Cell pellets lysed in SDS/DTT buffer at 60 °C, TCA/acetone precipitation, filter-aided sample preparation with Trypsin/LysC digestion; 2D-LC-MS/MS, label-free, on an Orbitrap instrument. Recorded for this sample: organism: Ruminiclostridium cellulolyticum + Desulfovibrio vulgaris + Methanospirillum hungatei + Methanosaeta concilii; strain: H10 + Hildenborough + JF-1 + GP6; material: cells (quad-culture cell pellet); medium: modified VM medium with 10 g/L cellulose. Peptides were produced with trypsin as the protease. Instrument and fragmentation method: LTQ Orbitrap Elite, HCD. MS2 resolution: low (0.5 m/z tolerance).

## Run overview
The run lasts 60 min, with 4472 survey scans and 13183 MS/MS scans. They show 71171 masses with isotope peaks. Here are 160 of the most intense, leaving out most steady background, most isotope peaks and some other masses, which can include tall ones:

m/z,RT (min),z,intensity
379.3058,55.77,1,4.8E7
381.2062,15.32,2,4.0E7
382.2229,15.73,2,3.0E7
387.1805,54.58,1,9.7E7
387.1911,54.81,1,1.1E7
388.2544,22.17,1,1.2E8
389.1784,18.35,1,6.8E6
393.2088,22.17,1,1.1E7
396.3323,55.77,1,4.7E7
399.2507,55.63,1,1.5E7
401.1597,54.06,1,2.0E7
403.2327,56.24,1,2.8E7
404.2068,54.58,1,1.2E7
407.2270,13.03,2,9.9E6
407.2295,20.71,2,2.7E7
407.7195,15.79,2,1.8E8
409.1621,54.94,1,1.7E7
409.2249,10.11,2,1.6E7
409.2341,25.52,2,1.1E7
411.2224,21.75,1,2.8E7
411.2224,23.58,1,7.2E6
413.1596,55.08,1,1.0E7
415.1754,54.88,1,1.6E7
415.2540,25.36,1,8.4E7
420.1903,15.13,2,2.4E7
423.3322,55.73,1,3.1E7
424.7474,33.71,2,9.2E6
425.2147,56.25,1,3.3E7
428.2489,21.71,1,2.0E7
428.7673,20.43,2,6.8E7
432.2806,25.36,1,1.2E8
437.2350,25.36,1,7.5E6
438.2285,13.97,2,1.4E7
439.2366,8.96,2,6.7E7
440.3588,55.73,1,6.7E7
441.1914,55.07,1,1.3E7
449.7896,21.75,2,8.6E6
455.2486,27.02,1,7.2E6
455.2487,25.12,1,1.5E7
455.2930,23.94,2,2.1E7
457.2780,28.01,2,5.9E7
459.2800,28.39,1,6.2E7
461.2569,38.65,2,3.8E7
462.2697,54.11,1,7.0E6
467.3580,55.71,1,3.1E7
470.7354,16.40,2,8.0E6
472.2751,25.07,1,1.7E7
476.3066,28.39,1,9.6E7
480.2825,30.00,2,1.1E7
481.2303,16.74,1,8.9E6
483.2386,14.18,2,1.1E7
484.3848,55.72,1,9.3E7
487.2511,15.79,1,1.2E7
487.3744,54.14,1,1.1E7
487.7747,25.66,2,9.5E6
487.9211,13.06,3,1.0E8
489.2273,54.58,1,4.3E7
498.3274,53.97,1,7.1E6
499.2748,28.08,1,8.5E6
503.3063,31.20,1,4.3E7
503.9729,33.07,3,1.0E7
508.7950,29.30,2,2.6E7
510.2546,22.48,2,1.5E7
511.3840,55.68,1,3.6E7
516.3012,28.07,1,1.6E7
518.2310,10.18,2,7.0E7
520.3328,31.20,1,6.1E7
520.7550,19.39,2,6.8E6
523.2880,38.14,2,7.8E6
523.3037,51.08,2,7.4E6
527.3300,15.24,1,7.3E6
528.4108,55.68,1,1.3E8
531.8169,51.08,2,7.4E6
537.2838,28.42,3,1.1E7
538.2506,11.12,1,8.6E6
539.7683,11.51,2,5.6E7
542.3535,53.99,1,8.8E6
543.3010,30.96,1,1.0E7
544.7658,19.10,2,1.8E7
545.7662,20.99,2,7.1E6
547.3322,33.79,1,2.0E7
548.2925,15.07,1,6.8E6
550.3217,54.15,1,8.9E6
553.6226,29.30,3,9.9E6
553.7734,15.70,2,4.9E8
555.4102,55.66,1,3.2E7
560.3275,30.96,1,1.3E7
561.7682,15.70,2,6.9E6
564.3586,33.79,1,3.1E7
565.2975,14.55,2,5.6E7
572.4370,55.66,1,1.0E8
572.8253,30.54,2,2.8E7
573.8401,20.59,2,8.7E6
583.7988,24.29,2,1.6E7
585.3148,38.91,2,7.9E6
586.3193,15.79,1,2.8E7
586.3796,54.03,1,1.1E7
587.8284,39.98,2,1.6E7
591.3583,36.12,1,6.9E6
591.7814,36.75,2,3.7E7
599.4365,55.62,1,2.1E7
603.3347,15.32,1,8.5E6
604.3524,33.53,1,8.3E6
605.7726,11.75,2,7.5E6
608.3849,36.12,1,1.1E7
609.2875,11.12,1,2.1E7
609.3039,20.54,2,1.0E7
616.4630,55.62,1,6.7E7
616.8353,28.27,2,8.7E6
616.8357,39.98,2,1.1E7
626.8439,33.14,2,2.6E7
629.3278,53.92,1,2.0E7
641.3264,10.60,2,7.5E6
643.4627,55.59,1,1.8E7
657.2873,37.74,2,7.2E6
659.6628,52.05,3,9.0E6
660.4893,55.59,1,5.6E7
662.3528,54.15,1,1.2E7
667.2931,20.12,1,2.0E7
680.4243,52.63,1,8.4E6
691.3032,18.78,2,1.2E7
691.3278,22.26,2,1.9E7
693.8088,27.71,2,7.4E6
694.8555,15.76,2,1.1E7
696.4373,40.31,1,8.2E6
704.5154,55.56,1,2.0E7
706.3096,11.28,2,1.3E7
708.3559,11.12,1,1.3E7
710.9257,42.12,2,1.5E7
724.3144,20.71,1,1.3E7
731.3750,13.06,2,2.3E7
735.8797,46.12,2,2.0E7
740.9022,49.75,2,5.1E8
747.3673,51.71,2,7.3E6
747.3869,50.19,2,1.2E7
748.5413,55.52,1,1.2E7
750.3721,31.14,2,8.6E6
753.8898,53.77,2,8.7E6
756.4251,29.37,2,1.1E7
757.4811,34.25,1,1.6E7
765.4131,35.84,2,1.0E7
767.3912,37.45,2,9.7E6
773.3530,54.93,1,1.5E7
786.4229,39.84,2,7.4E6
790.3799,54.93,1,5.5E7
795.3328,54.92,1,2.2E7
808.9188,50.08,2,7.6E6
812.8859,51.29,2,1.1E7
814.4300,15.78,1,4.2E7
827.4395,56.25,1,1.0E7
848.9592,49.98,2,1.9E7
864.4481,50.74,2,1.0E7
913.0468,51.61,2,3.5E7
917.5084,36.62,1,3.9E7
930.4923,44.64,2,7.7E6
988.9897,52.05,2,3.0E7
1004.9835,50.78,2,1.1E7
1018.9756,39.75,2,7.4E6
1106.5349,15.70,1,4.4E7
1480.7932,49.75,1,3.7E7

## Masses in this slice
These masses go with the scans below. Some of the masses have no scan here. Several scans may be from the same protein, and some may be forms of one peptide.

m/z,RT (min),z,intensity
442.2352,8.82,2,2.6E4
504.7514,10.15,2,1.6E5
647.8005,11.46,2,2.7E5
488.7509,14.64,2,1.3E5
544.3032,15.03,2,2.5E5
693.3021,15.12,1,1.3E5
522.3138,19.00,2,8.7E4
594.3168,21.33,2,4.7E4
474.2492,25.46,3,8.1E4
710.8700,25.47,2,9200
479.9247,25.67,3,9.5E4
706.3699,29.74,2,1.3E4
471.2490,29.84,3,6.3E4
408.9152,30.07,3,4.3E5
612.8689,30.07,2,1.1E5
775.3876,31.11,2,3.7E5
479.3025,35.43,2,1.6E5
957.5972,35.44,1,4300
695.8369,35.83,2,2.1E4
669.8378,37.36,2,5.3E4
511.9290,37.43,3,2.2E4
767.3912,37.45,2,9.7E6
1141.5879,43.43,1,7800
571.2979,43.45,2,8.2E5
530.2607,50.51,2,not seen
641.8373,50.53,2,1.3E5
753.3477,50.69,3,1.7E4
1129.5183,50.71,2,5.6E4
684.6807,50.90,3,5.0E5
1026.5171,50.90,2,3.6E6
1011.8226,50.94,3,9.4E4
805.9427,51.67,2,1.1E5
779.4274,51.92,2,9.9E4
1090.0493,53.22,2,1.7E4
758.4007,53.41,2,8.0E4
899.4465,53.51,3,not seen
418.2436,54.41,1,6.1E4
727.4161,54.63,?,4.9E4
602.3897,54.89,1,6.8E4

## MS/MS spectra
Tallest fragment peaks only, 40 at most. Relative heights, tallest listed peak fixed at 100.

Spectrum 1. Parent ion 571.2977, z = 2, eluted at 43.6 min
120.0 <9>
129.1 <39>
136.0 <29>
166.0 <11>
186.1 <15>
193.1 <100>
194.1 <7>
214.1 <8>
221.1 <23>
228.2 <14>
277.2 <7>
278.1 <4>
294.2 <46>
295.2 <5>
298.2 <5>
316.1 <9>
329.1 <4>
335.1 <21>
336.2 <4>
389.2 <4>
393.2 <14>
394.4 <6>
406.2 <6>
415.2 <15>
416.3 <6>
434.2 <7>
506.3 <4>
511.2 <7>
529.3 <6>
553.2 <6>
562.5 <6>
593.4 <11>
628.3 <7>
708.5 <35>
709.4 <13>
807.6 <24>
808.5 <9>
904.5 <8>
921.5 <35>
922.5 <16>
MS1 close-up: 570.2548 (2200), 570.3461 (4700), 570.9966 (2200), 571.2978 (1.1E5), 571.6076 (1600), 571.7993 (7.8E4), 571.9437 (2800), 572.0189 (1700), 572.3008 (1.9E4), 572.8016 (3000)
Ion assignments:
- immonium F, 120.0
- immonium Y, 136.0
- y1, 166.0
- a2, 193.1
- b2, 221.1
- y2-NH3, 277.2
- y2, 294.2
- b3, 335.1
- y3, 393.2
- a4, 406.2
- b4, 434.2
- y4, 506.3
- p-H2O^2, 562.5
- y5, 593.4
- y6, 708.5
- y6 iso1, 709.4
- y7, 807.6
- y7 iso1, 808.5
- y8-NH3, 904.5
- y8, 921.5
- y8 iso1, 922.5
Possible identities:
1. GYNVDSIVKF (confidence 99%)

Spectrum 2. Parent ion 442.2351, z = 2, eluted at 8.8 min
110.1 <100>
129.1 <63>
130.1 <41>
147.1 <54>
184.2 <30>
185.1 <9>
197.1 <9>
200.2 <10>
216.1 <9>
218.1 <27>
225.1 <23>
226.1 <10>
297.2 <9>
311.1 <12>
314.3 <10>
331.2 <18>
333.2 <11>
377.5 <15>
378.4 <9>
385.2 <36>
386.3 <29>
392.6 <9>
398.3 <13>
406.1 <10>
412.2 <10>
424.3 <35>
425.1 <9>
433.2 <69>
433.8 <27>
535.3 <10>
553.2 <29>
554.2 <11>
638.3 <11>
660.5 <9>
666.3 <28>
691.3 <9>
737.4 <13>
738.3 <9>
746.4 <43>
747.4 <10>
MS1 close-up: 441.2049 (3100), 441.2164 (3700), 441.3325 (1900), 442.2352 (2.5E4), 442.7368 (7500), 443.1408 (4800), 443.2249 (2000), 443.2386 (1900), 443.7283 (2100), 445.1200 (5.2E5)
Ion assignments:
- y1-H2O, 129.1
- y1, 147.1
- a2, 197.1
- y2-H2O, 200.2
- y2, 218.1
- b2, 225.1
- y3, 331.2
- b4-H2O, 406.1
- b4, 424.3
- b4 iso1, 425.1
- p-H2O^2, 433.2
- b5-H2O, 535.3
- b5, 553.2
- b5 iso1, 554.2
- a6, 638.3
- b6, 666.3
- b7, 737.4
- y7, 746.4
- y7 iso1, 747.4
Possible identities:
1. HSQAELAK (confidence 99%)

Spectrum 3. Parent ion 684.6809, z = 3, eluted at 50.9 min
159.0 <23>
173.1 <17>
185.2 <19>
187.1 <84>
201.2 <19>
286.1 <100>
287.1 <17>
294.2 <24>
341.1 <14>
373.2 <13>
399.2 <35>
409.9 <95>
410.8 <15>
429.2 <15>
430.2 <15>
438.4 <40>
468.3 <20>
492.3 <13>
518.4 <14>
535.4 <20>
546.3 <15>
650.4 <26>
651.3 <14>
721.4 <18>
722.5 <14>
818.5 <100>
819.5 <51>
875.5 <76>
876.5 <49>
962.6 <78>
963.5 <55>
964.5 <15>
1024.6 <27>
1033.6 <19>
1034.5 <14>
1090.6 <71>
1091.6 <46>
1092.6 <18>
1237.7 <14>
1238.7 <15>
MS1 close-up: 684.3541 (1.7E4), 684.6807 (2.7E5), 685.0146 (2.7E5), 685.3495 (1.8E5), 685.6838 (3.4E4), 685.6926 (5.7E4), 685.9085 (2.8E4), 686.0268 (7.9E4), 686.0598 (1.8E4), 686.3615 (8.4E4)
Ion assignments:
- a2, 159.0
- b2, 187.1
- b3, 286.1
- y2, 294.2
- b4, 399.2
- y7^2, 409.9
- y8^2, 438.4
- b5-H2O, 468.3
- y4-NH3, 518.4
- y4, 535.4
- y5, 650.4
- y5 iso1, 651.3
- y6, 721.4
- y7, 818.5
- y7 iso1, 819.5
- y8, 875.5
- y8 iso1, 876.5
- y9 or b9, 962.6
- y10, 1033.6
- y10 iso1, 1034.5
- y11 or b11, 1090.6
- y12, 1237.7
Possible identities:
1. GEVISIDTFGASGPADQLFK (confidence 99%)

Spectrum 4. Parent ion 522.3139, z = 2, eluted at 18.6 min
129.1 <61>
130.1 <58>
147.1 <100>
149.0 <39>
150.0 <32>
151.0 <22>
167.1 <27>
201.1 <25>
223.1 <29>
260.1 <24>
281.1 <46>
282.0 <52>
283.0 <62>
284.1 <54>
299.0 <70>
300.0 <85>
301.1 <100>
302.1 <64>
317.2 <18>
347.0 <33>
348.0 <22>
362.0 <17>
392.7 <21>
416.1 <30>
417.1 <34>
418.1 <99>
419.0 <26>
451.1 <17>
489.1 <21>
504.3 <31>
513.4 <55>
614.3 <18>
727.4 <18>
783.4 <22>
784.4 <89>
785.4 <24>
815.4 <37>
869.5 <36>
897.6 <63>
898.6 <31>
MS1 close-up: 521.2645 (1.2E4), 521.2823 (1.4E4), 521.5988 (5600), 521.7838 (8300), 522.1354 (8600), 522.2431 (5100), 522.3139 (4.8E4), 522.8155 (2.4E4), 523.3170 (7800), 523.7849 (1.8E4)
Ion assignments:
- y1-H2O, 129.1
- y1, 147.1
- y2, 260.1
- b3, 301.1
- y3, 317.2
- b8^2, 392.7
- y8^2, 416.1
- p-H2O^2, 513.4
- b7, 727.4
- b8, 784.4
- b8 iso1, 785.4
- b9, 897.6
- b9 iso1, 898.6
Possible identities:
1. GRSALLEGLK (confidence 85%)

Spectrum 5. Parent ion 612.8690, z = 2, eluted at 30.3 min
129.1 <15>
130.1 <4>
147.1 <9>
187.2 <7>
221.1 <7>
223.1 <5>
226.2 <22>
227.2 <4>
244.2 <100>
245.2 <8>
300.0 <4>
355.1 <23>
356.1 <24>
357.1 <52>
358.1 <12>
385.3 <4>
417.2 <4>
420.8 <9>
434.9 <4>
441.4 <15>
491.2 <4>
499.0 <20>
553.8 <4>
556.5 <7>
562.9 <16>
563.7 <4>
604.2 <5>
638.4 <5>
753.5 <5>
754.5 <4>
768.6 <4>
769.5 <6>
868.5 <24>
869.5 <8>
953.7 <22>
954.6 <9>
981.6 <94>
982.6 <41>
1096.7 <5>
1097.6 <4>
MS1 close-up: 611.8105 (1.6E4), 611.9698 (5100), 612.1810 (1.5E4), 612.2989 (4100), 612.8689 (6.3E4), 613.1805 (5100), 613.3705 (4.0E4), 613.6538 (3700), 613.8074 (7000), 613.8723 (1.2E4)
Ion assignments:
- y1-H2O, 129.1
- y1, 147.1
- y2-H2O, 226.2
- y2, 244.2
- y3, 357.1
- y3 iso1, 358.1
- b8^2, 434.9
- y8^2, 441.4
- y9^2, 499.0
- y10^2, 556.5
- y7, 768.6
- b7, 769.5
- b8, 868.5
- b8 iso1, 869.5
- a9, 953.7
- b9, 981.6
- b9 iso1, 982.6
Possible identities:
1. IDDLGRVVIPK (confidence 99%)

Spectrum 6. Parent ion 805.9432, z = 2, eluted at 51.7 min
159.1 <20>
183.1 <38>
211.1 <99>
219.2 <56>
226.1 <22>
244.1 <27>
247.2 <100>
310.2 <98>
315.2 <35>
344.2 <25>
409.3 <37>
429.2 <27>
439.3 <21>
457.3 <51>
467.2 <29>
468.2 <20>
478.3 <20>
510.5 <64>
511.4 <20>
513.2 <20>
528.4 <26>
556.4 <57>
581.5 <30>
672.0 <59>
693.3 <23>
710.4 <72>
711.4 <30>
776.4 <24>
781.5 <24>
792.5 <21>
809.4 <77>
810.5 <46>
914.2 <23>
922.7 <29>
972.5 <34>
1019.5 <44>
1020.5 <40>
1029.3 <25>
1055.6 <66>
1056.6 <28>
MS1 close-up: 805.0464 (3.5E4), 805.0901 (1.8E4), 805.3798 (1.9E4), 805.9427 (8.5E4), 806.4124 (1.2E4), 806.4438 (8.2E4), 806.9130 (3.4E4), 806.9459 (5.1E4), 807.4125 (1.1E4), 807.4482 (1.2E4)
Ion assignments:
- a2, 219.2
- y2 or b2, 247.2
- b3, 344.2
- a4, 429.2
- b4-H2O, 439.3
- b4, 457.3
- a5, 528.4
- b5, 556.4
- b8, 781.5
- y11, 1055.6
- y11 iso1, 1056.6
Possible identities:
1. VFPIVPAGAGLNEVID (confidence 85%)

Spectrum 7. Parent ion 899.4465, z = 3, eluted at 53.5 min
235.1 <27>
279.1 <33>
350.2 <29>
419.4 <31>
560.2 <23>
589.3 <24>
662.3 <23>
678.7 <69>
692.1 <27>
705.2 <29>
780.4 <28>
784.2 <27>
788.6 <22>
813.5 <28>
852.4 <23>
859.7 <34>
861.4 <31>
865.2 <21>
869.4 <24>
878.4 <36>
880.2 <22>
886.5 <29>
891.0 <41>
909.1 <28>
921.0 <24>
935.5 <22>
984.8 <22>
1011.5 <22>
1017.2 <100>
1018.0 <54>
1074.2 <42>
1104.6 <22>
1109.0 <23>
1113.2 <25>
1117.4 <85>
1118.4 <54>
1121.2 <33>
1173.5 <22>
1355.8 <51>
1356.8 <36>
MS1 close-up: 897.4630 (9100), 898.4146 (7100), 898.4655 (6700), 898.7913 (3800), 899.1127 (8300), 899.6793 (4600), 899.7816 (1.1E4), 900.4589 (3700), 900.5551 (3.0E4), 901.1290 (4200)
Ion assignments: nothing assigned
Possible identities: unidentified

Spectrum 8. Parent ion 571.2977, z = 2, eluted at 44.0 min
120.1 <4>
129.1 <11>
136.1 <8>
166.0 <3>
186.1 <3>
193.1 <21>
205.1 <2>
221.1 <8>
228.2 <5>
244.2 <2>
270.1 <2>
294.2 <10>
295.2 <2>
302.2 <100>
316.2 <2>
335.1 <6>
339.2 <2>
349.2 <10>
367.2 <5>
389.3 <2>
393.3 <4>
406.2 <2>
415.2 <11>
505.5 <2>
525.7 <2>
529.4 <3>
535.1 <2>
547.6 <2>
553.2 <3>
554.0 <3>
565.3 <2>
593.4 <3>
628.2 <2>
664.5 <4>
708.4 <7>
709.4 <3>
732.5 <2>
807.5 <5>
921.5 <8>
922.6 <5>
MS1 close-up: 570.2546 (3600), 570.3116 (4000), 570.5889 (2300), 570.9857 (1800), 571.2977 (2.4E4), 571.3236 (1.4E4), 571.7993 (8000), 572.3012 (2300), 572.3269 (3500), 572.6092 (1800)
The same precursor as scan 1 and at about the same time. Recurring here: that scan's b3, y1, y2, y3, y5, y6, y7 and y8.
Ion assignments:
- immonium F, 120.1
- immonium Y, 136.1
- y1, 166.0
- a2, 193.1
- b2, 221.1
- y2, 294.2
- b3, 335.1
- y3, 393.3
- a4, 406.2
- y5, 593.4
- y6, 708.4
- y6 iso1, 709.4
- b7-NH3, 732.5
- y7, 807.5
- y8, 921.5
- y8 iso1, 922.6
Possible identities:
1. GYNVDSIVKF (confidence 99%)

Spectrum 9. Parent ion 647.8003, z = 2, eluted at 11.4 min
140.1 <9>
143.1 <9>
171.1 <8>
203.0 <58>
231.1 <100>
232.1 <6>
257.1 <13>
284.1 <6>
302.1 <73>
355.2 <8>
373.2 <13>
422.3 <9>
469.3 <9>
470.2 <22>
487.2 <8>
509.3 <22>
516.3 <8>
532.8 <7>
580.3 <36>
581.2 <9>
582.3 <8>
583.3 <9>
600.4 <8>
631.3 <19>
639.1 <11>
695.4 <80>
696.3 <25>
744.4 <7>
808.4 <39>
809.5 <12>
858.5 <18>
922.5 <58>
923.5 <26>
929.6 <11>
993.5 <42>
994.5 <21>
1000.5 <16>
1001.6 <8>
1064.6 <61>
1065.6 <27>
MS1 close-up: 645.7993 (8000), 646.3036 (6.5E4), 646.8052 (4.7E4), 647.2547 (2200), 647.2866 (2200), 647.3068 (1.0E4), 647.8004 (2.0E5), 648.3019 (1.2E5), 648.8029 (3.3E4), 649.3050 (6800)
Ion assignments:
- a2, 203.0
- b2, 231.1
- b3-H2O, 284.1
- b3, 302.1
- b4-H2O, 355.2
- b4, 373.2
- y3, 422.3
- b5-H2O, 469.3
- b5-NH3, 470.2
- b5, 487.2
- y4, 509.3
- y10^2, 532.8
- y5, 580.3
- y5 iso1, 581.2
- b6-NH3, 583.3
- b6, 600.4
- p-H2O^2, 639.1
- y6, 695.4
- y6 iso1, 696.3
- y7, 808.4
- y7 iso1, 809.5
- y8, 922.5
- y8 iso1, 923.5
- y9, 993.5
- y9 iso1, 994.5
- y10, 1064.6
- y10 iso1, 1065.6
Possible identities:
1. TEAANLDASM(ox)QK (confidence 99%)

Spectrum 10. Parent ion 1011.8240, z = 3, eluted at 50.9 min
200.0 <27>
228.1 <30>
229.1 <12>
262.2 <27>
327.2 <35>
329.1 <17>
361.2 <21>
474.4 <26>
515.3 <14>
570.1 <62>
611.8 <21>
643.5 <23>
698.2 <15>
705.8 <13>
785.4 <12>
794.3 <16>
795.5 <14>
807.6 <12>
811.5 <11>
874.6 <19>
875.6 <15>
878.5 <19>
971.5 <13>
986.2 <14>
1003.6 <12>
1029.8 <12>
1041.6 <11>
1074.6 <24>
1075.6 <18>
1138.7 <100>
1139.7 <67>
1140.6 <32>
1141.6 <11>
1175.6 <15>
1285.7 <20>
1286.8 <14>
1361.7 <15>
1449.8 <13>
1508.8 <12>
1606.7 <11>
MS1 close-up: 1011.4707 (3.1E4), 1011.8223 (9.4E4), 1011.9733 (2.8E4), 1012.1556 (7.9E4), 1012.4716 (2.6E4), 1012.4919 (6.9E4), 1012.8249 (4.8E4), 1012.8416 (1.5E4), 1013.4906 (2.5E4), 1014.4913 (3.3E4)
Ion assignments:
- a2, 200.0
- b2, 228.1
- y2, 262.2
- b3, 327.2
- y3, 361.2
- y4, 474.4
- y10^2, 570.1
- b6, 698.2
- b7-NH3, 794.3
- y7, 807.6
- b7, 811.5
- y8, 878.5
- y9 or b9, 1041.6
- y10, 1138.7
- y10 iso1, 1139.7
- y11, 1285.7
- y11 iso1, 1286.8
Possible identities:
1. NLVEQNITETLESNYM(ox)PYAM(ox)SVIVSR (confidence 90%)

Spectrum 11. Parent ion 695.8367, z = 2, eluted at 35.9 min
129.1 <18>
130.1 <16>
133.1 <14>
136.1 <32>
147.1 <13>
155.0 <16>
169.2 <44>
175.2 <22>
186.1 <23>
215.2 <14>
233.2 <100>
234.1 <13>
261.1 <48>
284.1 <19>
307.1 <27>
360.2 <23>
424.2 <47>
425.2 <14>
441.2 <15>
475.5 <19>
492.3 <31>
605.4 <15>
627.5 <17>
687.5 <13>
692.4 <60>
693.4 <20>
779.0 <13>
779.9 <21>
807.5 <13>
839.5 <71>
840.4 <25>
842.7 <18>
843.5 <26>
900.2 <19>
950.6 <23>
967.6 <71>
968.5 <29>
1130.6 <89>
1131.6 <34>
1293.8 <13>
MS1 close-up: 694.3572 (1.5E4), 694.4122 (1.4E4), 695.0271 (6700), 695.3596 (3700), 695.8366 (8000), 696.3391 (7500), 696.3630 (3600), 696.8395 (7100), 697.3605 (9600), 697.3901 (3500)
Ion assignments:
- immonium Y, 136.1
- y1, 175.2
- a2, 233.2
- b2, 261.1
- b3, 424.2
- b3 iso1, 425.2
- y8-H2O^2, 475.5
- y4, 492.3
- y5, 605.4
- y6, 692.4
- y6 iso1, 693.4
- y7, 839.5
- y7 iso1, 840.4
- y8-NH3, 950.6
- y8, 967.6
- y9, 1130.6
- y9 iso1, 1131.6
Possible identities:
1. M(ox)LYQFSLSTER (confidence 99%)

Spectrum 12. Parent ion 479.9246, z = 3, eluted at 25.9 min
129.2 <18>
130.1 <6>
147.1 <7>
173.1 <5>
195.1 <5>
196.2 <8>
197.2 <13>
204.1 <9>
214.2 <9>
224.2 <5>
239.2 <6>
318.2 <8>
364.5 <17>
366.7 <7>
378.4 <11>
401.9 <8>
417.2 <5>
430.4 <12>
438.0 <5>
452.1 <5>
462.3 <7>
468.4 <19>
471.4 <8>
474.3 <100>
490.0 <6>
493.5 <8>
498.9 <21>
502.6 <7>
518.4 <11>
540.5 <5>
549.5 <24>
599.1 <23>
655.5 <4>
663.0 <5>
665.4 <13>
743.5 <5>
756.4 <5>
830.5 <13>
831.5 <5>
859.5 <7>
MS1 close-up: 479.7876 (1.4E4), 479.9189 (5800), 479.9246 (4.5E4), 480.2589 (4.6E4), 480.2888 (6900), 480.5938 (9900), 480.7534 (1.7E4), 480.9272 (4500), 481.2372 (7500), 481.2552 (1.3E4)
Ion assignments:
- y1-H2O, 129.2
- y1, 147.1
- y2, 204.1
- a2, 214.2
- b2-H2O, 224.2
- y3, 318.2
- b7-H2O^2, 378.4
- y7^2, 401.9
- y4, 417.2
- y8^2, 430.4
- p-H2O^3, 474.3
- y9^2, 498.9
- y5, 518.4
- y10^2, 549.5
- y11^2, 599.1
- y12^2, 655.5
- y6, 665.4
- b7-NH3, 756.4
- y8, 859.5
Possible identities:
1. QLVTHGHFTVNGK (confidence 99%)

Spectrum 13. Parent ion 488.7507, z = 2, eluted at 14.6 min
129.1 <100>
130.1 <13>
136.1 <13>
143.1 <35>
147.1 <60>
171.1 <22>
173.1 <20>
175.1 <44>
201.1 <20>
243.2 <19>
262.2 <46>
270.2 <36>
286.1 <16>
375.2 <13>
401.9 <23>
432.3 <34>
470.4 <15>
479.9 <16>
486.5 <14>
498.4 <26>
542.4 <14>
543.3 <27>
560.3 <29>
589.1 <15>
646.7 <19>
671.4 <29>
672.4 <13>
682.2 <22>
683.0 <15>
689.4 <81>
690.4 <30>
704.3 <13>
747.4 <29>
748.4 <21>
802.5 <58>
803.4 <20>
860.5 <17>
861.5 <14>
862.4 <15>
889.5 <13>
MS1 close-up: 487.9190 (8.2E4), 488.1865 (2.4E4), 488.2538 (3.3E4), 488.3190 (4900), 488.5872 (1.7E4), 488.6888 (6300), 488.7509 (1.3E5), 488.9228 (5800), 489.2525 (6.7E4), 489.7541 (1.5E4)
Ion assignments:
- a2, 147.1
- b2, 175.1
- y2, 262.2
- b3-H2O, 270.2
- y3, 375.2
- y7^2, 401.9
- y4, 432.3
- p-H2O^2, 479.9
- y5-NH3, 543.3
- y5, 560.3
- y6-H2O, 671.4
- y6, 689.4
- y6 iso1, 690.4
- y7, 802.5
- y7 iso1, 803.4
- y8, 889.5
Possible identities:
1. SSIEQGLKD (confidence 99%)

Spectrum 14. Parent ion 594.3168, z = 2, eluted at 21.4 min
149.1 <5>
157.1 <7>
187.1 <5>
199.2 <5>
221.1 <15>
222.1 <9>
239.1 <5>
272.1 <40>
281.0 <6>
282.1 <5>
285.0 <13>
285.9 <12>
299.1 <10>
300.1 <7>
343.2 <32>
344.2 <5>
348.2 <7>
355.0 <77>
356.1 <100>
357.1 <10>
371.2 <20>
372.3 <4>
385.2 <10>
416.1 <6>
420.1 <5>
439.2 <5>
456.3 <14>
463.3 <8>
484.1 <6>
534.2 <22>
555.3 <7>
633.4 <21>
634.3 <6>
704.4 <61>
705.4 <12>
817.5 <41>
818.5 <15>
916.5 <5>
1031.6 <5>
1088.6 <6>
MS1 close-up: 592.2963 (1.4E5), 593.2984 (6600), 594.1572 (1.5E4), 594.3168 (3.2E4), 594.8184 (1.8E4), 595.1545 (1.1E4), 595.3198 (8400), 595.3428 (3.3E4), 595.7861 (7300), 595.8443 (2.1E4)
Ion assignments:
- b2, 157.1
- b3, 272.1
- a4, 343.2
- y3, 348.2
- b4, 371.2
- b4 iso1, 372.3
- a5, 456.3
- y4, 463.3
- y5, 534.2
- b6, 555.3
- y6, 633.4
- y6 iso1, 634.3
- y7, 704.4
- y7 iso1, 705.4
- y8, 817.5
- y8 iso1, 818.5
- y9, 916.5
- y10, 1031.6
- y11, 1088.6
Possible identities:
1. VGDVIAVADNSK (confidence 99%)

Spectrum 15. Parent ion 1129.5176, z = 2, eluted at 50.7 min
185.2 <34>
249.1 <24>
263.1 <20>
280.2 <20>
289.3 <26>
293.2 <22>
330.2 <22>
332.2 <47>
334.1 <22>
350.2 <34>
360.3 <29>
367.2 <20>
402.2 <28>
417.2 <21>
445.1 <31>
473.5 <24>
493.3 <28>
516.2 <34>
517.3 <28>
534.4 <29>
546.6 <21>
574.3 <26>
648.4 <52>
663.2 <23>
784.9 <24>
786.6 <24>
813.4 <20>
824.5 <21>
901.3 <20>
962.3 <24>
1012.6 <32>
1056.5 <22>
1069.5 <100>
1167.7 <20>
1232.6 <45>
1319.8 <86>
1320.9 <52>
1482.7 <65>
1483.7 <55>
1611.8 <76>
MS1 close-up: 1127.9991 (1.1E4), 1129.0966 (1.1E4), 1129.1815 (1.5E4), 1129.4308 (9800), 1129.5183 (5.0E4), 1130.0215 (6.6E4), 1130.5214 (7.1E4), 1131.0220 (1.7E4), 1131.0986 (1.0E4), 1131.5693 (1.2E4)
Ion assignments:
- b2, 185.2
- y3, 289.3
- b3, 332.2
- y4, 402.2
- b5-H2O, 516.2
- y5, 517.3
- b5, 534.4
- y6, 648.4
- y9, 1012.6
- y10, 1069.5
- y11, 1232.6
- y12, 1319.8
- y12 iso1, 1320.9
- y13, 1482.7
- y13 iso1, 1483.7
- y14, 1611.8
Possible identities:
1. LAFDSLEYSYGSNYMDLAAK (confidence 99%)

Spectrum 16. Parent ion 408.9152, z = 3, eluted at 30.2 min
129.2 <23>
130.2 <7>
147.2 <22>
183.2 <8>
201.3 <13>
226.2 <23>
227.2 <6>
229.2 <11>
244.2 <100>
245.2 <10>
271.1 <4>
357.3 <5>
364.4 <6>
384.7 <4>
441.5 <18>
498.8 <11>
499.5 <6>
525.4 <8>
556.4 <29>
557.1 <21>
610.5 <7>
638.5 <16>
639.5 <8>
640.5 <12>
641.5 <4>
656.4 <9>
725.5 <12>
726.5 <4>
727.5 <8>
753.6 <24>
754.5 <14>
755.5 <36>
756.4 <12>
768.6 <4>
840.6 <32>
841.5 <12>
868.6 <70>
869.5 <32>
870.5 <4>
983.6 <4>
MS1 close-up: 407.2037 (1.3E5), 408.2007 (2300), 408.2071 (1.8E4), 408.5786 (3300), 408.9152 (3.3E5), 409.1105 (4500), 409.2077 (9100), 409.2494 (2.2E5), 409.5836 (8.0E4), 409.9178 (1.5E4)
Same neutral mass as scan 5, at another charge and at about the same time. Recurring here: scan 5's b8, y1, y2, y3, y7, y8^2, y9^2 and y10^2.
Ion assignments:
- y1-H2O, 129.2
- y1, 147.2
- a2, 201.3
- y2-H2O, 226.2
- b2, 229.2
- y2, 244.2
- y3, 357.3
- y7^2, 384.7
- y8^2, 441.5
- y9^2, 498.8
- y10^2, 556.4
- y7, 768.6
- b8, 868.6
- b8 iso1, 869.5
Possible identities:
1. IDDLGRVVIPK (confidence 99%)

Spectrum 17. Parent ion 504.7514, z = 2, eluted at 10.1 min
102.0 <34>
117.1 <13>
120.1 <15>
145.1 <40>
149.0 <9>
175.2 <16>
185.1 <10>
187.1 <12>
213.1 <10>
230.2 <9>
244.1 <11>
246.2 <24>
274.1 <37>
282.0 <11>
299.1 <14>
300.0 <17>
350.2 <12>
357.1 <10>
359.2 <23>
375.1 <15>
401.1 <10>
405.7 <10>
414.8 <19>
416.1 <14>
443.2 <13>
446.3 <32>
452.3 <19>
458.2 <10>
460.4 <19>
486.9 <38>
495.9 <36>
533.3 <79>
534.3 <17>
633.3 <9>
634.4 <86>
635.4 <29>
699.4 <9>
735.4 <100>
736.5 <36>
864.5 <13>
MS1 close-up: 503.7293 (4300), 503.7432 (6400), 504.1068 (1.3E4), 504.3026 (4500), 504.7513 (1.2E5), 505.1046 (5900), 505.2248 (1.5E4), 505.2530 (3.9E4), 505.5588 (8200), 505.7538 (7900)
Ion assignments:
- a2, 117.1
- b2, 145.1
- y1, 175.2
- y2 or a3, 246.2
- b3, 274.1
- b4-H2O, 357.1
- y3, 359.2
- b4, 375.1
- y4, 446.3
- b5-H2O, 458.2
- p-H2O^2, 495.9
- y5, 533.3
- y5 iso1, 534.3
- y6, 634.4
- y6 iso1, 635.4
- y7, 735.4
- y7 iso1, 736.5
- y8, 864.5
Possible identities:
1. SGETTSSIAR (confidence 99%)

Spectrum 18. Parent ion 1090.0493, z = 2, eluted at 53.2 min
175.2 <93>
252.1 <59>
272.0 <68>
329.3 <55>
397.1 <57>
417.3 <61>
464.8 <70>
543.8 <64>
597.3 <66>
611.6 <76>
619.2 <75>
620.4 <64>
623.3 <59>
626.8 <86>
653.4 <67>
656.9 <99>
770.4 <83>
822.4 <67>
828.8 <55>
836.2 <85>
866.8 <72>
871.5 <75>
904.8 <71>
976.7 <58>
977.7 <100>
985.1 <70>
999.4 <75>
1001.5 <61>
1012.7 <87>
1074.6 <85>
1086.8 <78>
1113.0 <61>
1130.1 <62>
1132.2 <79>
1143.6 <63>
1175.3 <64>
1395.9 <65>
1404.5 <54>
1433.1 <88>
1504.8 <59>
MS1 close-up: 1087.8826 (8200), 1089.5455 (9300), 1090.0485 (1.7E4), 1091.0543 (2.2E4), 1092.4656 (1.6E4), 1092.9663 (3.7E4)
Ion assignments:
- y1, 175.2
- a3, 272.0
- y5, 619.2
- y9, 1074.6
- y13, 1504.8
Possible identities:
1. EGIDFIDITTVLQDPEAFR (confidence 90%)

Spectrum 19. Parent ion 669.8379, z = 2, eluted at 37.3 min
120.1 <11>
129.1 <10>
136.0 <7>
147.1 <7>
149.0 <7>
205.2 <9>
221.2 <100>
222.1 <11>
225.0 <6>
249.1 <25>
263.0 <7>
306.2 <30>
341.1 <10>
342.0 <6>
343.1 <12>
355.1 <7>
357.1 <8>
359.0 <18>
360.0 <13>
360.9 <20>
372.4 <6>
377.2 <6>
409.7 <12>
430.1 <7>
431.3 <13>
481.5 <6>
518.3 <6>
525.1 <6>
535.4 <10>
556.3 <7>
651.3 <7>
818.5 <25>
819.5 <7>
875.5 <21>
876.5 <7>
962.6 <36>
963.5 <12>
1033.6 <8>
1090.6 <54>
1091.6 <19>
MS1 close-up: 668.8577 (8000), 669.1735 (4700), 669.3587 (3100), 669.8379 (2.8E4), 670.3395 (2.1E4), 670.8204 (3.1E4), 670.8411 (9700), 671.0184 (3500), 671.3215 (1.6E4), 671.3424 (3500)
Relative to scan 3, the neutral mass is about 713.36 Da lighter. The peaks in common include scan 3's y4, y7, y7^2, y8 and y10.
Ion assignments:
- immonium F, 120.1
- y1-H2O, 129.1
- y1, 147.1
- a2, 221.2
- b2, 249.1
- b3, 306.2
- b4, 377.2
- y7^2, 409.7
- y4-NH3, 518.3
- y4, 535.4
- y7, 818.5
- y7 iso1, 819.5
- y8, 875.5
- y8 iso1, 876.5
- y9, 962.6
- y9 iso1, 963.5
- y10, 1033.6
- y11, 1090.6
- y11 iso1, 1091.6
Possible identities:
1. TFGASGPADQLFK (confidence 99%)

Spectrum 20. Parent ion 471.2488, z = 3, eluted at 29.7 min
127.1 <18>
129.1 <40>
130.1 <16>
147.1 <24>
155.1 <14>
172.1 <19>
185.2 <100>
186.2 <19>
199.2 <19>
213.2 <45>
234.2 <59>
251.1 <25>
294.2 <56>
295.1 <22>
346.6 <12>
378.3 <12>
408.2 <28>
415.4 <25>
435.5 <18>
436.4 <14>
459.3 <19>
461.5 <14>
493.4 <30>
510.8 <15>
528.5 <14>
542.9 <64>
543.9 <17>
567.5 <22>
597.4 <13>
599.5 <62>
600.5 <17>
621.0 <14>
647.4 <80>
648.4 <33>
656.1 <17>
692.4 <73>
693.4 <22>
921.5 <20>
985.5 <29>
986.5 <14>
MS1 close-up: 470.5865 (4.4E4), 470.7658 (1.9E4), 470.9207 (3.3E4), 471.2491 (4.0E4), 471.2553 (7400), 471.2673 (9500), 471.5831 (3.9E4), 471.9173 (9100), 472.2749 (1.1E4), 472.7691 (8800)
Ion assignments:
- y1-H2O, 129.1
- y1, 147.1
- b2-NH3, 155.1
- b2, 172.1
- y2, 234.2
- y6^2 or y9-H2O^3, 346.6
- y7^2, 415.4
- y9^2, 528.5
- y11^2, 621.0
- y6, 692.4
- y6 iso1, 693.4
Possible identities:
1. GNNALLHPFVDSK (confidence 99%)

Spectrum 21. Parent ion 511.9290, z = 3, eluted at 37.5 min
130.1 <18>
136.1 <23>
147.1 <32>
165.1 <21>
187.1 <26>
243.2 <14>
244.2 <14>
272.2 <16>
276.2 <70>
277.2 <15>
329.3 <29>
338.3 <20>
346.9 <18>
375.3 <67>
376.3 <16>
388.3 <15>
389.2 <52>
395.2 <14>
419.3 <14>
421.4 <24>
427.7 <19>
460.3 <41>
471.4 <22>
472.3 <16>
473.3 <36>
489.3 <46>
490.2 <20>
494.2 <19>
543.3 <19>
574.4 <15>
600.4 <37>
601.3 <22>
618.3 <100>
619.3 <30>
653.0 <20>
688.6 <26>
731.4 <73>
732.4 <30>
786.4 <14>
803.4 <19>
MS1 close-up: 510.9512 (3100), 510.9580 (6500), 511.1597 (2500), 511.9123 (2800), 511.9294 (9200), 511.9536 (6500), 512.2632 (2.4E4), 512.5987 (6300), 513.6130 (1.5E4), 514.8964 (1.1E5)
Ion assignments:
- y1-NH3, 130.1
- y1, 147.1
- b2, 276.2
- b6-H2O^2, 329.3
- b6^2, 338.3
- y3, 375.3
- y3 iso1, 376.3
- b3, 389.2
- y7-H2O^2, 421.4
- b4, 460.3
- y4, 489.3
- y4 iso1, 490.2
- b5-H2O, 543.3
- y5-H2O, 600.4
- y5, 618.3
- y5 iso1, 619.3
- y6, 731.4
- y6 iso1, 732.4
- b7-NH3, 786.4
- b7, 803.4
Possible identities:
1. FQLATNQLENPMK (confidence 99%)

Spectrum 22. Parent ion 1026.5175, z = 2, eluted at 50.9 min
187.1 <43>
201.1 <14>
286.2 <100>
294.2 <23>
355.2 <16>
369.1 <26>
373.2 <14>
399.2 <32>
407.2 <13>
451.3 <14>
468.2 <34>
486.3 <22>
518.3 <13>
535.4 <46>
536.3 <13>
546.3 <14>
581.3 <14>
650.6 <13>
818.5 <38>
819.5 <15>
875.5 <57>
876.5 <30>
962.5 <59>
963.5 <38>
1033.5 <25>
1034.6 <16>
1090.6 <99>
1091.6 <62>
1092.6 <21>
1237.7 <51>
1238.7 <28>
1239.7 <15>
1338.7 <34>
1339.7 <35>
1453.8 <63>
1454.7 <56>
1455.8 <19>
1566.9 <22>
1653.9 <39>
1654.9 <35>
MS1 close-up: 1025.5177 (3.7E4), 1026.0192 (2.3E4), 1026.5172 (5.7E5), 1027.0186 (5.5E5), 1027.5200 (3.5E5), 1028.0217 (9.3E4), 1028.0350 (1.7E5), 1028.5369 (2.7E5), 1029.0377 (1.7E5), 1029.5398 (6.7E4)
The same neutral mass as scan 3, at another charge and at about the same time. The peaks in common include that scan's b4, y2, y4, y5, y7, y8, y10 and y12.
Ion assignments:
- b2, 187.1
- b3, 286.2
- y2, 294.2
- b4, 399.2
- y3, 407.2
- b5-H2O, 468.2
- b5, 486.3
- y4-NH3, 518.3
- y4, 535.4
- y4 iso1, 536.3
- b6-H2O, 581.3
- y5, 650.6
- y7, 818.5
- y7 iso1, 819.5
- y8, 875.5
- y8 iso1, 876.5
- y9 or b9, 962.5
- y10, 1033.5
- y10 iso1, 1034.6
- y11, 1090.6
- y11 iso1, 1091.6
- y12, 1237.7
- y12 iso1, 1238.7
- y13, 1338.7
- y13 iso1, 1339.7
- y14, 1453.8
- y14 iso1, 1454.7
- y15, 1566.9
- y16, 1653.9
- y16 iso1, 1654.9
Possible identities:
1. GEVISIDTFGASGPADQLFK (confidence 99%)

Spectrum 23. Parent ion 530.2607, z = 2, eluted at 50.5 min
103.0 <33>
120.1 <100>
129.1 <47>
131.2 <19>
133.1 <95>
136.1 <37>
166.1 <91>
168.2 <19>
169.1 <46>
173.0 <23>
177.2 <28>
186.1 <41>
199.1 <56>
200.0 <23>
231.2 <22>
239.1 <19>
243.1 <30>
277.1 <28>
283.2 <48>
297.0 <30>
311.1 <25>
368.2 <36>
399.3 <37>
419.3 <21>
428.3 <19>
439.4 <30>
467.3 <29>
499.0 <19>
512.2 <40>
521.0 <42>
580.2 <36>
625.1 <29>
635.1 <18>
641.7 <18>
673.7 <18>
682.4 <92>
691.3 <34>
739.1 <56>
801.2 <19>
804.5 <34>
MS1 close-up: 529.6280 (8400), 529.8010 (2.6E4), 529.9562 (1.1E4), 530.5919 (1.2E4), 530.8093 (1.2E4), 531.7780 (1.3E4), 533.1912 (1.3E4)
Ion assignments:
- immonium Y, 136.1
- y1, 166.1
- y2-NH3, 277.1
- a2, 283.2
- b2, 311.1
- b3, 368.2
- b4, 467.3
- p-H2O^2, 521.0
- b5, 580.2
Possible identities:
1. FYGVLEGQF (confidence 99%)

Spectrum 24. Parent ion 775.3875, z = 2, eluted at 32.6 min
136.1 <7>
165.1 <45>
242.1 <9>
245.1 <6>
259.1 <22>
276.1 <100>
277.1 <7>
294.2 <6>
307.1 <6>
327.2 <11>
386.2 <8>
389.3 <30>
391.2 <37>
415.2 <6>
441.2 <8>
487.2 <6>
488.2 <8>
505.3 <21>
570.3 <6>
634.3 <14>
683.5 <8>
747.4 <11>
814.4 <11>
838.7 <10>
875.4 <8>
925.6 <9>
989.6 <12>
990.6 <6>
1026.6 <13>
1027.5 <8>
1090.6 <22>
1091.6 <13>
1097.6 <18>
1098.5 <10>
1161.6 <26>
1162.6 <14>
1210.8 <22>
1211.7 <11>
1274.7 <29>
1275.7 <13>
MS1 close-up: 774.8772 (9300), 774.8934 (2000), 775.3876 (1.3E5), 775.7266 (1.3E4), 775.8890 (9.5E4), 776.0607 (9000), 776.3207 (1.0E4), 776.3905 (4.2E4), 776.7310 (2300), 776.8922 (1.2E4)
Against scan 21, this peptide measures about 16.00 Da heavier. Shared peaks include that scan's b2 and b3. Moved by the same mass: scan 21's y3 to 391.2, y4 to 505.3, y5 to 634.3, y6 to 747.4.
Ion assignments:
- b2-NH3, 259.1
- b2, 276.1
- y2, 294.2
- b3, 389.3
- y3, 391.2
- y4-H2O, 487.2
- y4-NH3, 488.2
- y4, 505.3
- y5, 634.3
- y6, 747.4
- y7, 875.4
- y8, 989.6
- y8 iso1, 990.6
- y9, 1090.6
- y9 iso1, 1091.6
- y10, 1161.6
- y10 iso1, 1162.6
- y11, 1274.7
- y11 iso1, 1275.7
Possible identities:
1. FQLATNQLENPM(ox)K (confidence 99%)

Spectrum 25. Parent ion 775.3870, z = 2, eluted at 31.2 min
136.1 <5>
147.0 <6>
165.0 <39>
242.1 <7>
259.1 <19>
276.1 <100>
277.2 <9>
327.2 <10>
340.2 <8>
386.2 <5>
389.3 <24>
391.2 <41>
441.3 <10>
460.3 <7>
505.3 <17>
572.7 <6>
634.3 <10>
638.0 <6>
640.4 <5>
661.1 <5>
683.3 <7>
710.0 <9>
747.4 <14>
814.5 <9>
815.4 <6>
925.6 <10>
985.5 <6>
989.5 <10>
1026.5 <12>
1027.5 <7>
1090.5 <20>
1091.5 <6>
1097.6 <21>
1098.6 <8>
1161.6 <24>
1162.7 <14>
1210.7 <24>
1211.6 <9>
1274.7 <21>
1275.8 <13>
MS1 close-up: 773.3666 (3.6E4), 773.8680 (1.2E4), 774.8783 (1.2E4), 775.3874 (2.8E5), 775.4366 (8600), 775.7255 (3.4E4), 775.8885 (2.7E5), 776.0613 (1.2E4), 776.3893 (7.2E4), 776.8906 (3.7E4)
The same precursor as scan 24. The peaks in common include scan 24's y3, y4, y5, y6, y8, y9, y10 and y11.
Ion assignments:
- y1, 147.0
- b2-NH3, 259.1
- b2, 276.1
- b3, 389.3
- y3, 391.2
- b4, 460.3
- y4, 505.3
- y5, 634.3
- y11^2, 638.0
- y6, 747.4
- y8, 989.5
- y9, 1090.5
- y9 iso1, 1091.5
- y10, 1161.6
- y10 iso1, 1162.7
- y11, 1274.7
- y11 iso1, 1275.8
Possible identities:
1. FQLATNQLENPM(ox)K (confidence 99%)

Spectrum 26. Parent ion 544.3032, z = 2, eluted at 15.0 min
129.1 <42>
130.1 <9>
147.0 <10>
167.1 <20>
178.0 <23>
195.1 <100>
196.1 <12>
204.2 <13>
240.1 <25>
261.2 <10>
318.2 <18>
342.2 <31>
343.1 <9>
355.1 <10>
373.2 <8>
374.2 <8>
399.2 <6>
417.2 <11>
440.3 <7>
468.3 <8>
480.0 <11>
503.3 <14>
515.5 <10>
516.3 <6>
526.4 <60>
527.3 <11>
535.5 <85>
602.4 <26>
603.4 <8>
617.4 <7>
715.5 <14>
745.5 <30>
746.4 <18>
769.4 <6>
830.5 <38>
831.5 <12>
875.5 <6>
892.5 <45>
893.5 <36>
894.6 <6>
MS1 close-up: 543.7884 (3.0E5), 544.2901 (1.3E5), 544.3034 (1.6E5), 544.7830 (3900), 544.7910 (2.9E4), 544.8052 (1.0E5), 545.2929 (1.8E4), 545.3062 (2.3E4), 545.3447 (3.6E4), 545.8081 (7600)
Ion assignments:
- y1-H2O, 129.1
- b2-H2O, 240.1
- y2, 261.2
- b3-H2O, 355.1
- b3, 373.2
- y3, 374.2
- b4-H2O, 468.3
- y8^2, 480.0
- y4, 503.3
- p-H2O^2, 535.5
- y5, 602.4
- y5 iso1, 603.4
- y6, 715.5
- y7, 830.5
- y7 iso1, 831.5
Possible identities:
1. EKDIVELNK (confidence 99%)

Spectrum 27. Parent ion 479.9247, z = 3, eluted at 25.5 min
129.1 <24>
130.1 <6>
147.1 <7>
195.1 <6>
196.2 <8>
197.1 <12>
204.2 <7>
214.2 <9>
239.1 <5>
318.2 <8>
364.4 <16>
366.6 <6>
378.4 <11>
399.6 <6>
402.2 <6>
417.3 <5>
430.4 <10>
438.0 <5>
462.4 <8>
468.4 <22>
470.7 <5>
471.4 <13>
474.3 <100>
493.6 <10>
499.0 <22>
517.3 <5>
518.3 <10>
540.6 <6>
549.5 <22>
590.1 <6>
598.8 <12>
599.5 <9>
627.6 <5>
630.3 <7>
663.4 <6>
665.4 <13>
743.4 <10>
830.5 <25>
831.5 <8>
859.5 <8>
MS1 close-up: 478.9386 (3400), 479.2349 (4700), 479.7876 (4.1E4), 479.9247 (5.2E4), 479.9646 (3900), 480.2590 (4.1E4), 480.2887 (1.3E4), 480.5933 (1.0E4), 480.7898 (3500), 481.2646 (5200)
The same precursor as scan 12 and at about the same time. Recurring here: that scan's y4, y5, y6, y8, y8^2, y9^2, y10^2 and y11^2.
Ion assignments:
- y1-H2O, 129.1
- y1, 147.1
- y2, 204.2
- a2, 214.2
- y3, 318.2
- b7-H2O^2, 378.4
- y4, 417.3
- y8^2, 430.4
- p-H2O^3, 474.3
- y9^2, 499.0
- y5, 518.3
- y10^2, 549.5
- y11^2, 598.8
- y6, 665.4
- y8, 859.5
Possible identities:
1. QLVTHGHFTVNGK (confidence 99%)

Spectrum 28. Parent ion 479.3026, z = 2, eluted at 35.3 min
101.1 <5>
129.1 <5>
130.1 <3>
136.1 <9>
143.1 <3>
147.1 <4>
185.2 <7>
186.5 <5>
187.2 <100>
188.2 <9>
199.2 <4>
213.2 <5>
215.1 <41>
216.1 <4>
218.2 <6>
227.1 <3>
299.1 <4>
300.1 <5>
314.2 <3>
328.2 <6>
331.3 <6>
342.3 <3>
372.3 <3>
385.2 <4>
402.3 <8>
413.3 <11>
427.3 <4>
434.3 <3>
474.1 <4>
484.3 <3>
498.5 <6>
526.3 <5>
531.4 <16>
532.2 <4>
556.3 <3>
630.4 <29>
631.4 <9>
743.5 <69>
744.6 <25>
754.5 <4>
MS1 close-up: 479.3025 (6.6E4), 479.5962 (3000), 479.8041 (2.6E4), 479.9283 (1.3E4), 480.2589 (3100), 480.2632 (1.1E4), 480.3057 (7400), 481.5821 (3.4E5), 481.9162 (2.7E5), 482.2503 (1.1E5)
Ion assignments:
- y1-H2O, 129.1
- y1, 147.1
- a2, 187.2
- b2, 215.1
- y2, 218.2
- y3-NH3, 314.2
- b3, 328.2
- y3, 331.3
- y7^2, 372.3
- y4-NH3, 385.2
- y4, 402.3
- b4, 427.3
- y5, 531.4
- y5 iso1, 532.2
- b5, 556.3
- y6, 630.4
- y6 iso1, 631.4
- y7, 743.5
- y7 iso1, 744.6
Possible identities:
1. TLLVEALAK (confidence 99%)

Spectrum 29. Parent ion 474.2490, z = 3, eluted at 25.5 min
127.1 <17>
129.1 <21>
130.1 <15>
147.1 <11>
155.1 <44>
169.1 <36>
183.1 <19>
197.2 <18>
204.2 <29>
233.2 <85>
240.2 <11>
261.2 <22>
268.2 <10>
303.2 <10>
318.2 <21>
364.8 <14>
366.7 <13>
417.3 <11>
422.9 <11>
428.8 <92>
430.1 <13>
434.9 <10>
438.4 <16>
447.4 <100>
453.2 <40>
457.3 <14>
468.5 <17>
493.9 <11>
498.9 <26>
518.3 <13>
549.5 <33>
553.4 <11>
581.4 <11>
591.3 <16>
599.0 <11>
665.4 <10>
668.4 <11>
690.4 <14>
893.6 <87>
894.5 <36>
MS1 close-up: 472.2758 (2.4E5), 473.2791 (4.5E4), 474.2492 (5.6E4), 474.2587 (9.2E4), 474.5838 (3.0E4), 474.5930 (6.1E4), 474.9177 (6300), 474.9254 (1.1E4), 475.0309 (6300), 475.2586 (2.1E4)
Compared with scan 12, the neutral mass is about 17.03 Da lighter. Shared peaks include scan 12's y3, y4, y5, y6, y8^2, y9^2, y10^2 and y11^2.
Ion assignments:
- y1-H2O, 129.1
- y1, 147.1
- a2, 197.2
- y2, 204.2
- y3, 318.2
- y10^3, 366.7
- y4, 417.3
- y8^2, 430.1
- p-H2O^3, 468.5
- b9-H2O^2, 493.9
- y9^2, 498.9
- y5, 518.3
- y10^2, 549.5
- y11^2, 599.0
- y6, 665.4
Possible identities:
1. (pyro)-QLVTHGHFTVNGK (confidence 99%)

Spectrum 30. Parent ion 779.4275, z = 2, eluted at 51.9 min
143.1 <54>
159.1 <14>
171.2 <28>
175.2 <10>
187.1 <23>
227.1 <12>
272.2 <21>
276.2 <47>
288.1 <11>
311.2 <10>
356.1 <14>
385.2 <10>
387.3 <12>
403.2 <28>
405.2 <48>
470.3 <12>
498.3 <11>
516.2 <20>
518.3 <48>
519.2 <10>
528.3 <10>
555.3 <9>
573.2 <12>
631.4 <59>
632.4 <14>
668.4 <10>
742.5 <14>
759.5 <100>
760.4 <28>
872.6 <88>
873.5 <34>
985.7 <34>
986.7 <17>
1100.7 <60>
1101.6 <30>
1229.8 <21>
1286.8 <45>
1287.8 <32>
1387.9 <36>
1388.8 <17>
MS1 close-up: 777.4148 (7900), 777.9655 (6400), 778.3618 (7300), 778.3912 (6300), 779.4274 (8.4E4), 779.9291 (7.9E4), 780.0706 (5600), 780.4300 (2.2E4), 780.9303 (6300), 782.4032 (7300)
Ion assignments:
- a2, 143.1
- b2, 171.2
- y1, 175.2
- b3, 272.2
- y2, 276.2
- b4-H2O, 311.2
- y3-H2O, 387.3
- y3, 405.2
- y4, 518.3
- y4 iso1, 519.2
- b6-H2O, 555.3
- b6, 573.2
- y5, 631.4
- y5 iso1, 632.4
- b7-H2O, 668.4
- y6-NH3, 742.5
- y6, 759.5
- y6 iso1, 760.4
- y7, 872.6
- y7 iso1, 873.5
- y8, 985.7
- y8 iso1, 986.7
- y9, 1100.7
- y9 iso1, 1101.6
- y10, 1229.8
- y11, 1286.8
- y11 iso1, 1287.8
- y12, 1387.9
- y12 iso1, 1388.8
Possible identities:
1. GITGEN(deam)LLQILETR (confidence 98%)

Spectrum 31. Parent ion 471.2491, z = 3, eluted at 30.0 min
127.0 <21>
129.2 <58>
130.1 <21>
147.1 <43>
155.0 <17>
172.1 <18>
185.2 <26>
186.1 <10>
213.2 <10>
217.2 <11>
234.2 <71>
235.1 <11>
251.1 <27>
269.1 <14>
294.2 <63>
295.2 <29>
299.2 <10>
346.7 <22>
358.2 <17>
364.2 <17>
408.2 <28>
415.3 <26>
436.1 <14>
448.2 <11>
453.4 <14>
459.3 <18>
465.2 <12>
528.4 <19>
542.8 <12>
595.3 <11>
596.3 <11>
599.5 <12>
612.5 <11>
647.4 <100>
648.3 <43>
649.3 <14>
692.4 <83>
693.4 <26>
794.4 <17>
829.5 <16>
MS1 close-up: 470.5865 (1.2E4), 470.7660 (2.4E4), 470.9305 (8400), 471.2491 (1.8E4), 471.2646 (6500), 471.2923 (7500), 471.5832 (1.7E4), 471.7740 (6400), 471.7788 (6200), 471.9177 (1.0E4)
The same precursor as scan 20 and at about the same time. Recurring here: scan 20's b2, y1, y2, y6, y7^2 and y9^2.
Ion assignments:
- y1-H2O, 129.2
- y1, 147.1
- b2, 172.1
- y2-NH3, 217.2
- y2, 234.2
- b3-NH3, 269.1
- y6^2, 346.7
- y7^2, 415.3
- y4, 448.2
- p-H2O^3, 465.2
- y9^2, 528.4
- y5, 595.3
- y6, 692.4
- y6 iso1, 693.4
- y7, 829.5
Possible identities:
1. GNNALLHPFVDSK (confidence 99%)

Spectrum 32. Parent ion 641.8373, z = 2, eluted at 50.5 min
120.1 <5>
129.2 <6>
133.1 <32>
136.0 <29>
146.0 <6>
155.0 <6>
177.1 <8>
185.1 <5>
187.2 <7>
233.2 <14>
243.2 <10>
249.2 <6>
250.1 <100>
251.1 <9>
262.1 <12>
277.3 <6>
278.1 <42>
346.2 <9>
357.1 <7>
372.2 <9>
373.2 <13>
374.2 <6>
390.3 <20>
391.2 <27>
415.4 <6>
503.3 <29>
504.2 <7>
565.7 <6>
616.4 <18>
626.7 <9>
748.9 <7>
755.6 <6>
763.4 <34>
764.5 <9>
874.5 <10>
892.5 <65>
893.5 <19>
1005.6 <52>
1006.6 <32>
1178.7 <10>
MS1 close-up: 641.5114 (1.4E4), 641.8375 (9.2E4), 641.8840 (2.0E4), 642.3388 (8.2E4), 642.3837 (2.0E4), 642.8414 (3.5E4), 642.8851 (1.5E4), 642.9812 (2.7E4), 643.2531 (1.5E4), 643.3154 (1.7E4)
Ion assignments:
- immonium F, 120.1
- y1-H2O, 129.2
- immonium Y, 136.0
- a2, 250.1
- y2, 262.1
- b2, 278.1
- y3-H2O, 372.2
- b3-H2O or y3-NH3, 373.2
- y3, 390.3
- b3, 391.2
- y4, 503.3
- y4 iso1, 504.2
- y5, 616.4
- y6, 763.4
- y6 iso1, 764.5
- y7-H2O, 874.5
- y7, 892.5
- y8, 1005.6
- y8 iso1, 1006.6
Possible identities:
1. NYIEFLLQDK (confidence 99%)

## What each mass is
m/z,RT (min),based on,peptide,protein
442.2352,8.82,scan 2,HSQAELAK,Phosphodiester glycosidase domain-containing protein (B8I4Q1)
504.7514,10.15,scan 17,SGETTSSIAR,Phosphodiester glycosidase domain-containing protein (B8I4Q1)
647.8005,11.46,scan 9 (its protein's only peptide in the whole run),TEAANLDASM(ox)QK,DVU_3384 (rests on one peptide)
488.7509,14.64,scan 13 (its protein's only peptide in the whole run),SSIEQGLKD,atpF (rests on one peptide)
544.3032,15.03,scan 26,EKDIVELNK,rpmC
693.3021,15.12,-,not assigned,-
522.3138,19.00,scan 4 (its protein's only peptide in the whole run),GRSALLEGLK,DNA 3'-5' helicase (Q72AD5) (rests on one peptide)
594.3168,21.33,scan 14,VGDVIAVADNSK,rpsD
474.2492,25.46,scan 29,(pyro)-QLVTHGHFTVNGK,rpsD
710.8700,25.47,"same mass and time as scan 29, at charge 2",(pyro)-QLVTHGHFTVNGK,rpsD
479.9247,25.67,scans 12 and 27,QLVTHGHFTVNGK,rpsD
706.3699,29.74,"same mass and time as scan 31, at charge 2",GNNALLHPFVDSK,DNA gyrase/topoisomerase IV subunit A (B8I1F5)
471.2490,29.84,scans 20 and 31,GNNALLHPFVDSK,DNA gyrase/topoisomerase IV subunit A (B8I1F5)
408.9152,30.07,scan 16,IDDLGRVVIPK,"Transcriptional regulator, AbrB family (B8I054)"
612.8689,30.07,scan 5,IDDLGRVVIPK,"Transcriptional regulator, AbrB family (B8I054)"
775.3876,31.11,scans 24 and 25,FQLATNQLENPM(ox)K,rpmC
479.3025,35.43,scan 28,TLLVEALAK,AAA ATPase central domain protein (B8I3T5)
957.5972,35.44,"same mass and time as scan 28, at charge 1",TLLVEALAK,AAA ATPase central domain protein (B8I3T5)
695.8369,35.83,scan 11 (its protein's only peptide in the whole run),M(ox)LYQFSLSTER,Secondary thiamine-phosphate synthase enzyme (B8I297) (rests on one peptide)
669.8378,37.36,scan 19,TFGASGPADQLFK,Transketolase (B8I1R8)
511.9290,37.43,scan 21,FQLATNQLENPMK,rpmC
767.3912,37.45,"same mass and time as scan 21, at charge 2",FQLATNQLENPMK,rpmC
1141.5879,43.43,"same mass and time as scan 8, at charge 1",GYNVDSIVKF,apt
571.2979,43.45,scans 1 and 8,GYNVDSIVKF,apt
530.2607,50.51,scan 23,FYGVLEGQF,rpsD
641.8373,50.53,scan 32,NYIEFLLQDK,AAA ATPase central domain protein (B8I3T5)
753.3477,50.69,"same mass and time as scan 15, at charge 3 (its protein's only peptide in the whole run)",LAFDSLEYSYGSNYMDLAAK,Fibronectin type III domain protein (B8I584) (rests on one peptide)
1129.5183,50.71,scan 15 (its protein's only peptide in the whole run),LAFDSLEYSYGSNYMDLAAK,Fibronectin type III domain protein (B8I584) (rests on one peptide)
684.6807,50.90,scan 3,GEVISIDTFGASGPADQLFK,Transketolase (B8I1R8)
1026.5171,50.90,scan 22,GEVISIDTFGASGPADQLFK,Transketolase (B8I1R8)
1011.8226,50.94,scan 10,NLVEQNITETLESNYM(ox)PYAM(ox)SVIVSR,DNA gyrase/topoisomerase IV subunit A (B8I1F5)
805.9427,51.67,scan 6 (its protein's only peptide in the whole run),VFPIVPAGAGLNEVID,Acetolactate synthase (B8I5B0) (rests on one peptide)
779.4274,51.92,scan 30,GITGEN(deam)LLQILETR,rpsD
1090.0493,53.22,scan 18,EGIDFIDITTVLQDPEAFR,apt
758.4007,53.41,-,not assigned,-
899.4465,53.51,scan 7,not assigned,-
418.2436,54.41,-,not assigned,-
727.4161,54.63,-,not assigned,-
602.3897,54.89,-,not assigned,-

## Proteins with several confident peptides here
- Scans 1, 8 and 18: 2 peptides of Adenine phosphoribosyltransferase (apt, B8I3F7). These scans cover residues 16-34 and 162-171 of its 171 residues.
- Scans 2 and 17: 2 peptides of Phosphodiester glycosidase domain-containing protein (Ccel_2213, B8I4Q1). These scans cover residues 153-162 and 225-232 of its 346 residues.
- Scans 3, 19 and 22: 2 peptides of Transketolase (Ccel_3415, B8I1R8). These scans cover residues 624-643 of its 662 residues.
- Scans 10, 20 and 31: 2 peptides of DNA gyrase/topoisomerase IV subunit A (Ccel_1399, B8I1F5). These scans cover residues 5-30 and 90-102 of its 728 residues.
- Scans 12, 14, 23, 27, 29 and 30: 4 peptides of Small ribosomal subunit protein uS4 (rpsD, B8I807). These scans cover residues 66-74, 86-99, 118-130 and 141-152 of its 208 residues.
- Scans 21, 24, 25 and 26: 2 peptides of Large ribosomal subunit protein uL29 (rpmC, B8I7Y7). These scans cover residues 8-16 and 30-42 of its 67 residues.
- Scans 28 and 32: 2 peptides of AAA ATPase central domain protein (Ccel_0024, B8I3T5). These scans cover residues 185-194 and 305-313 of its 533 residues.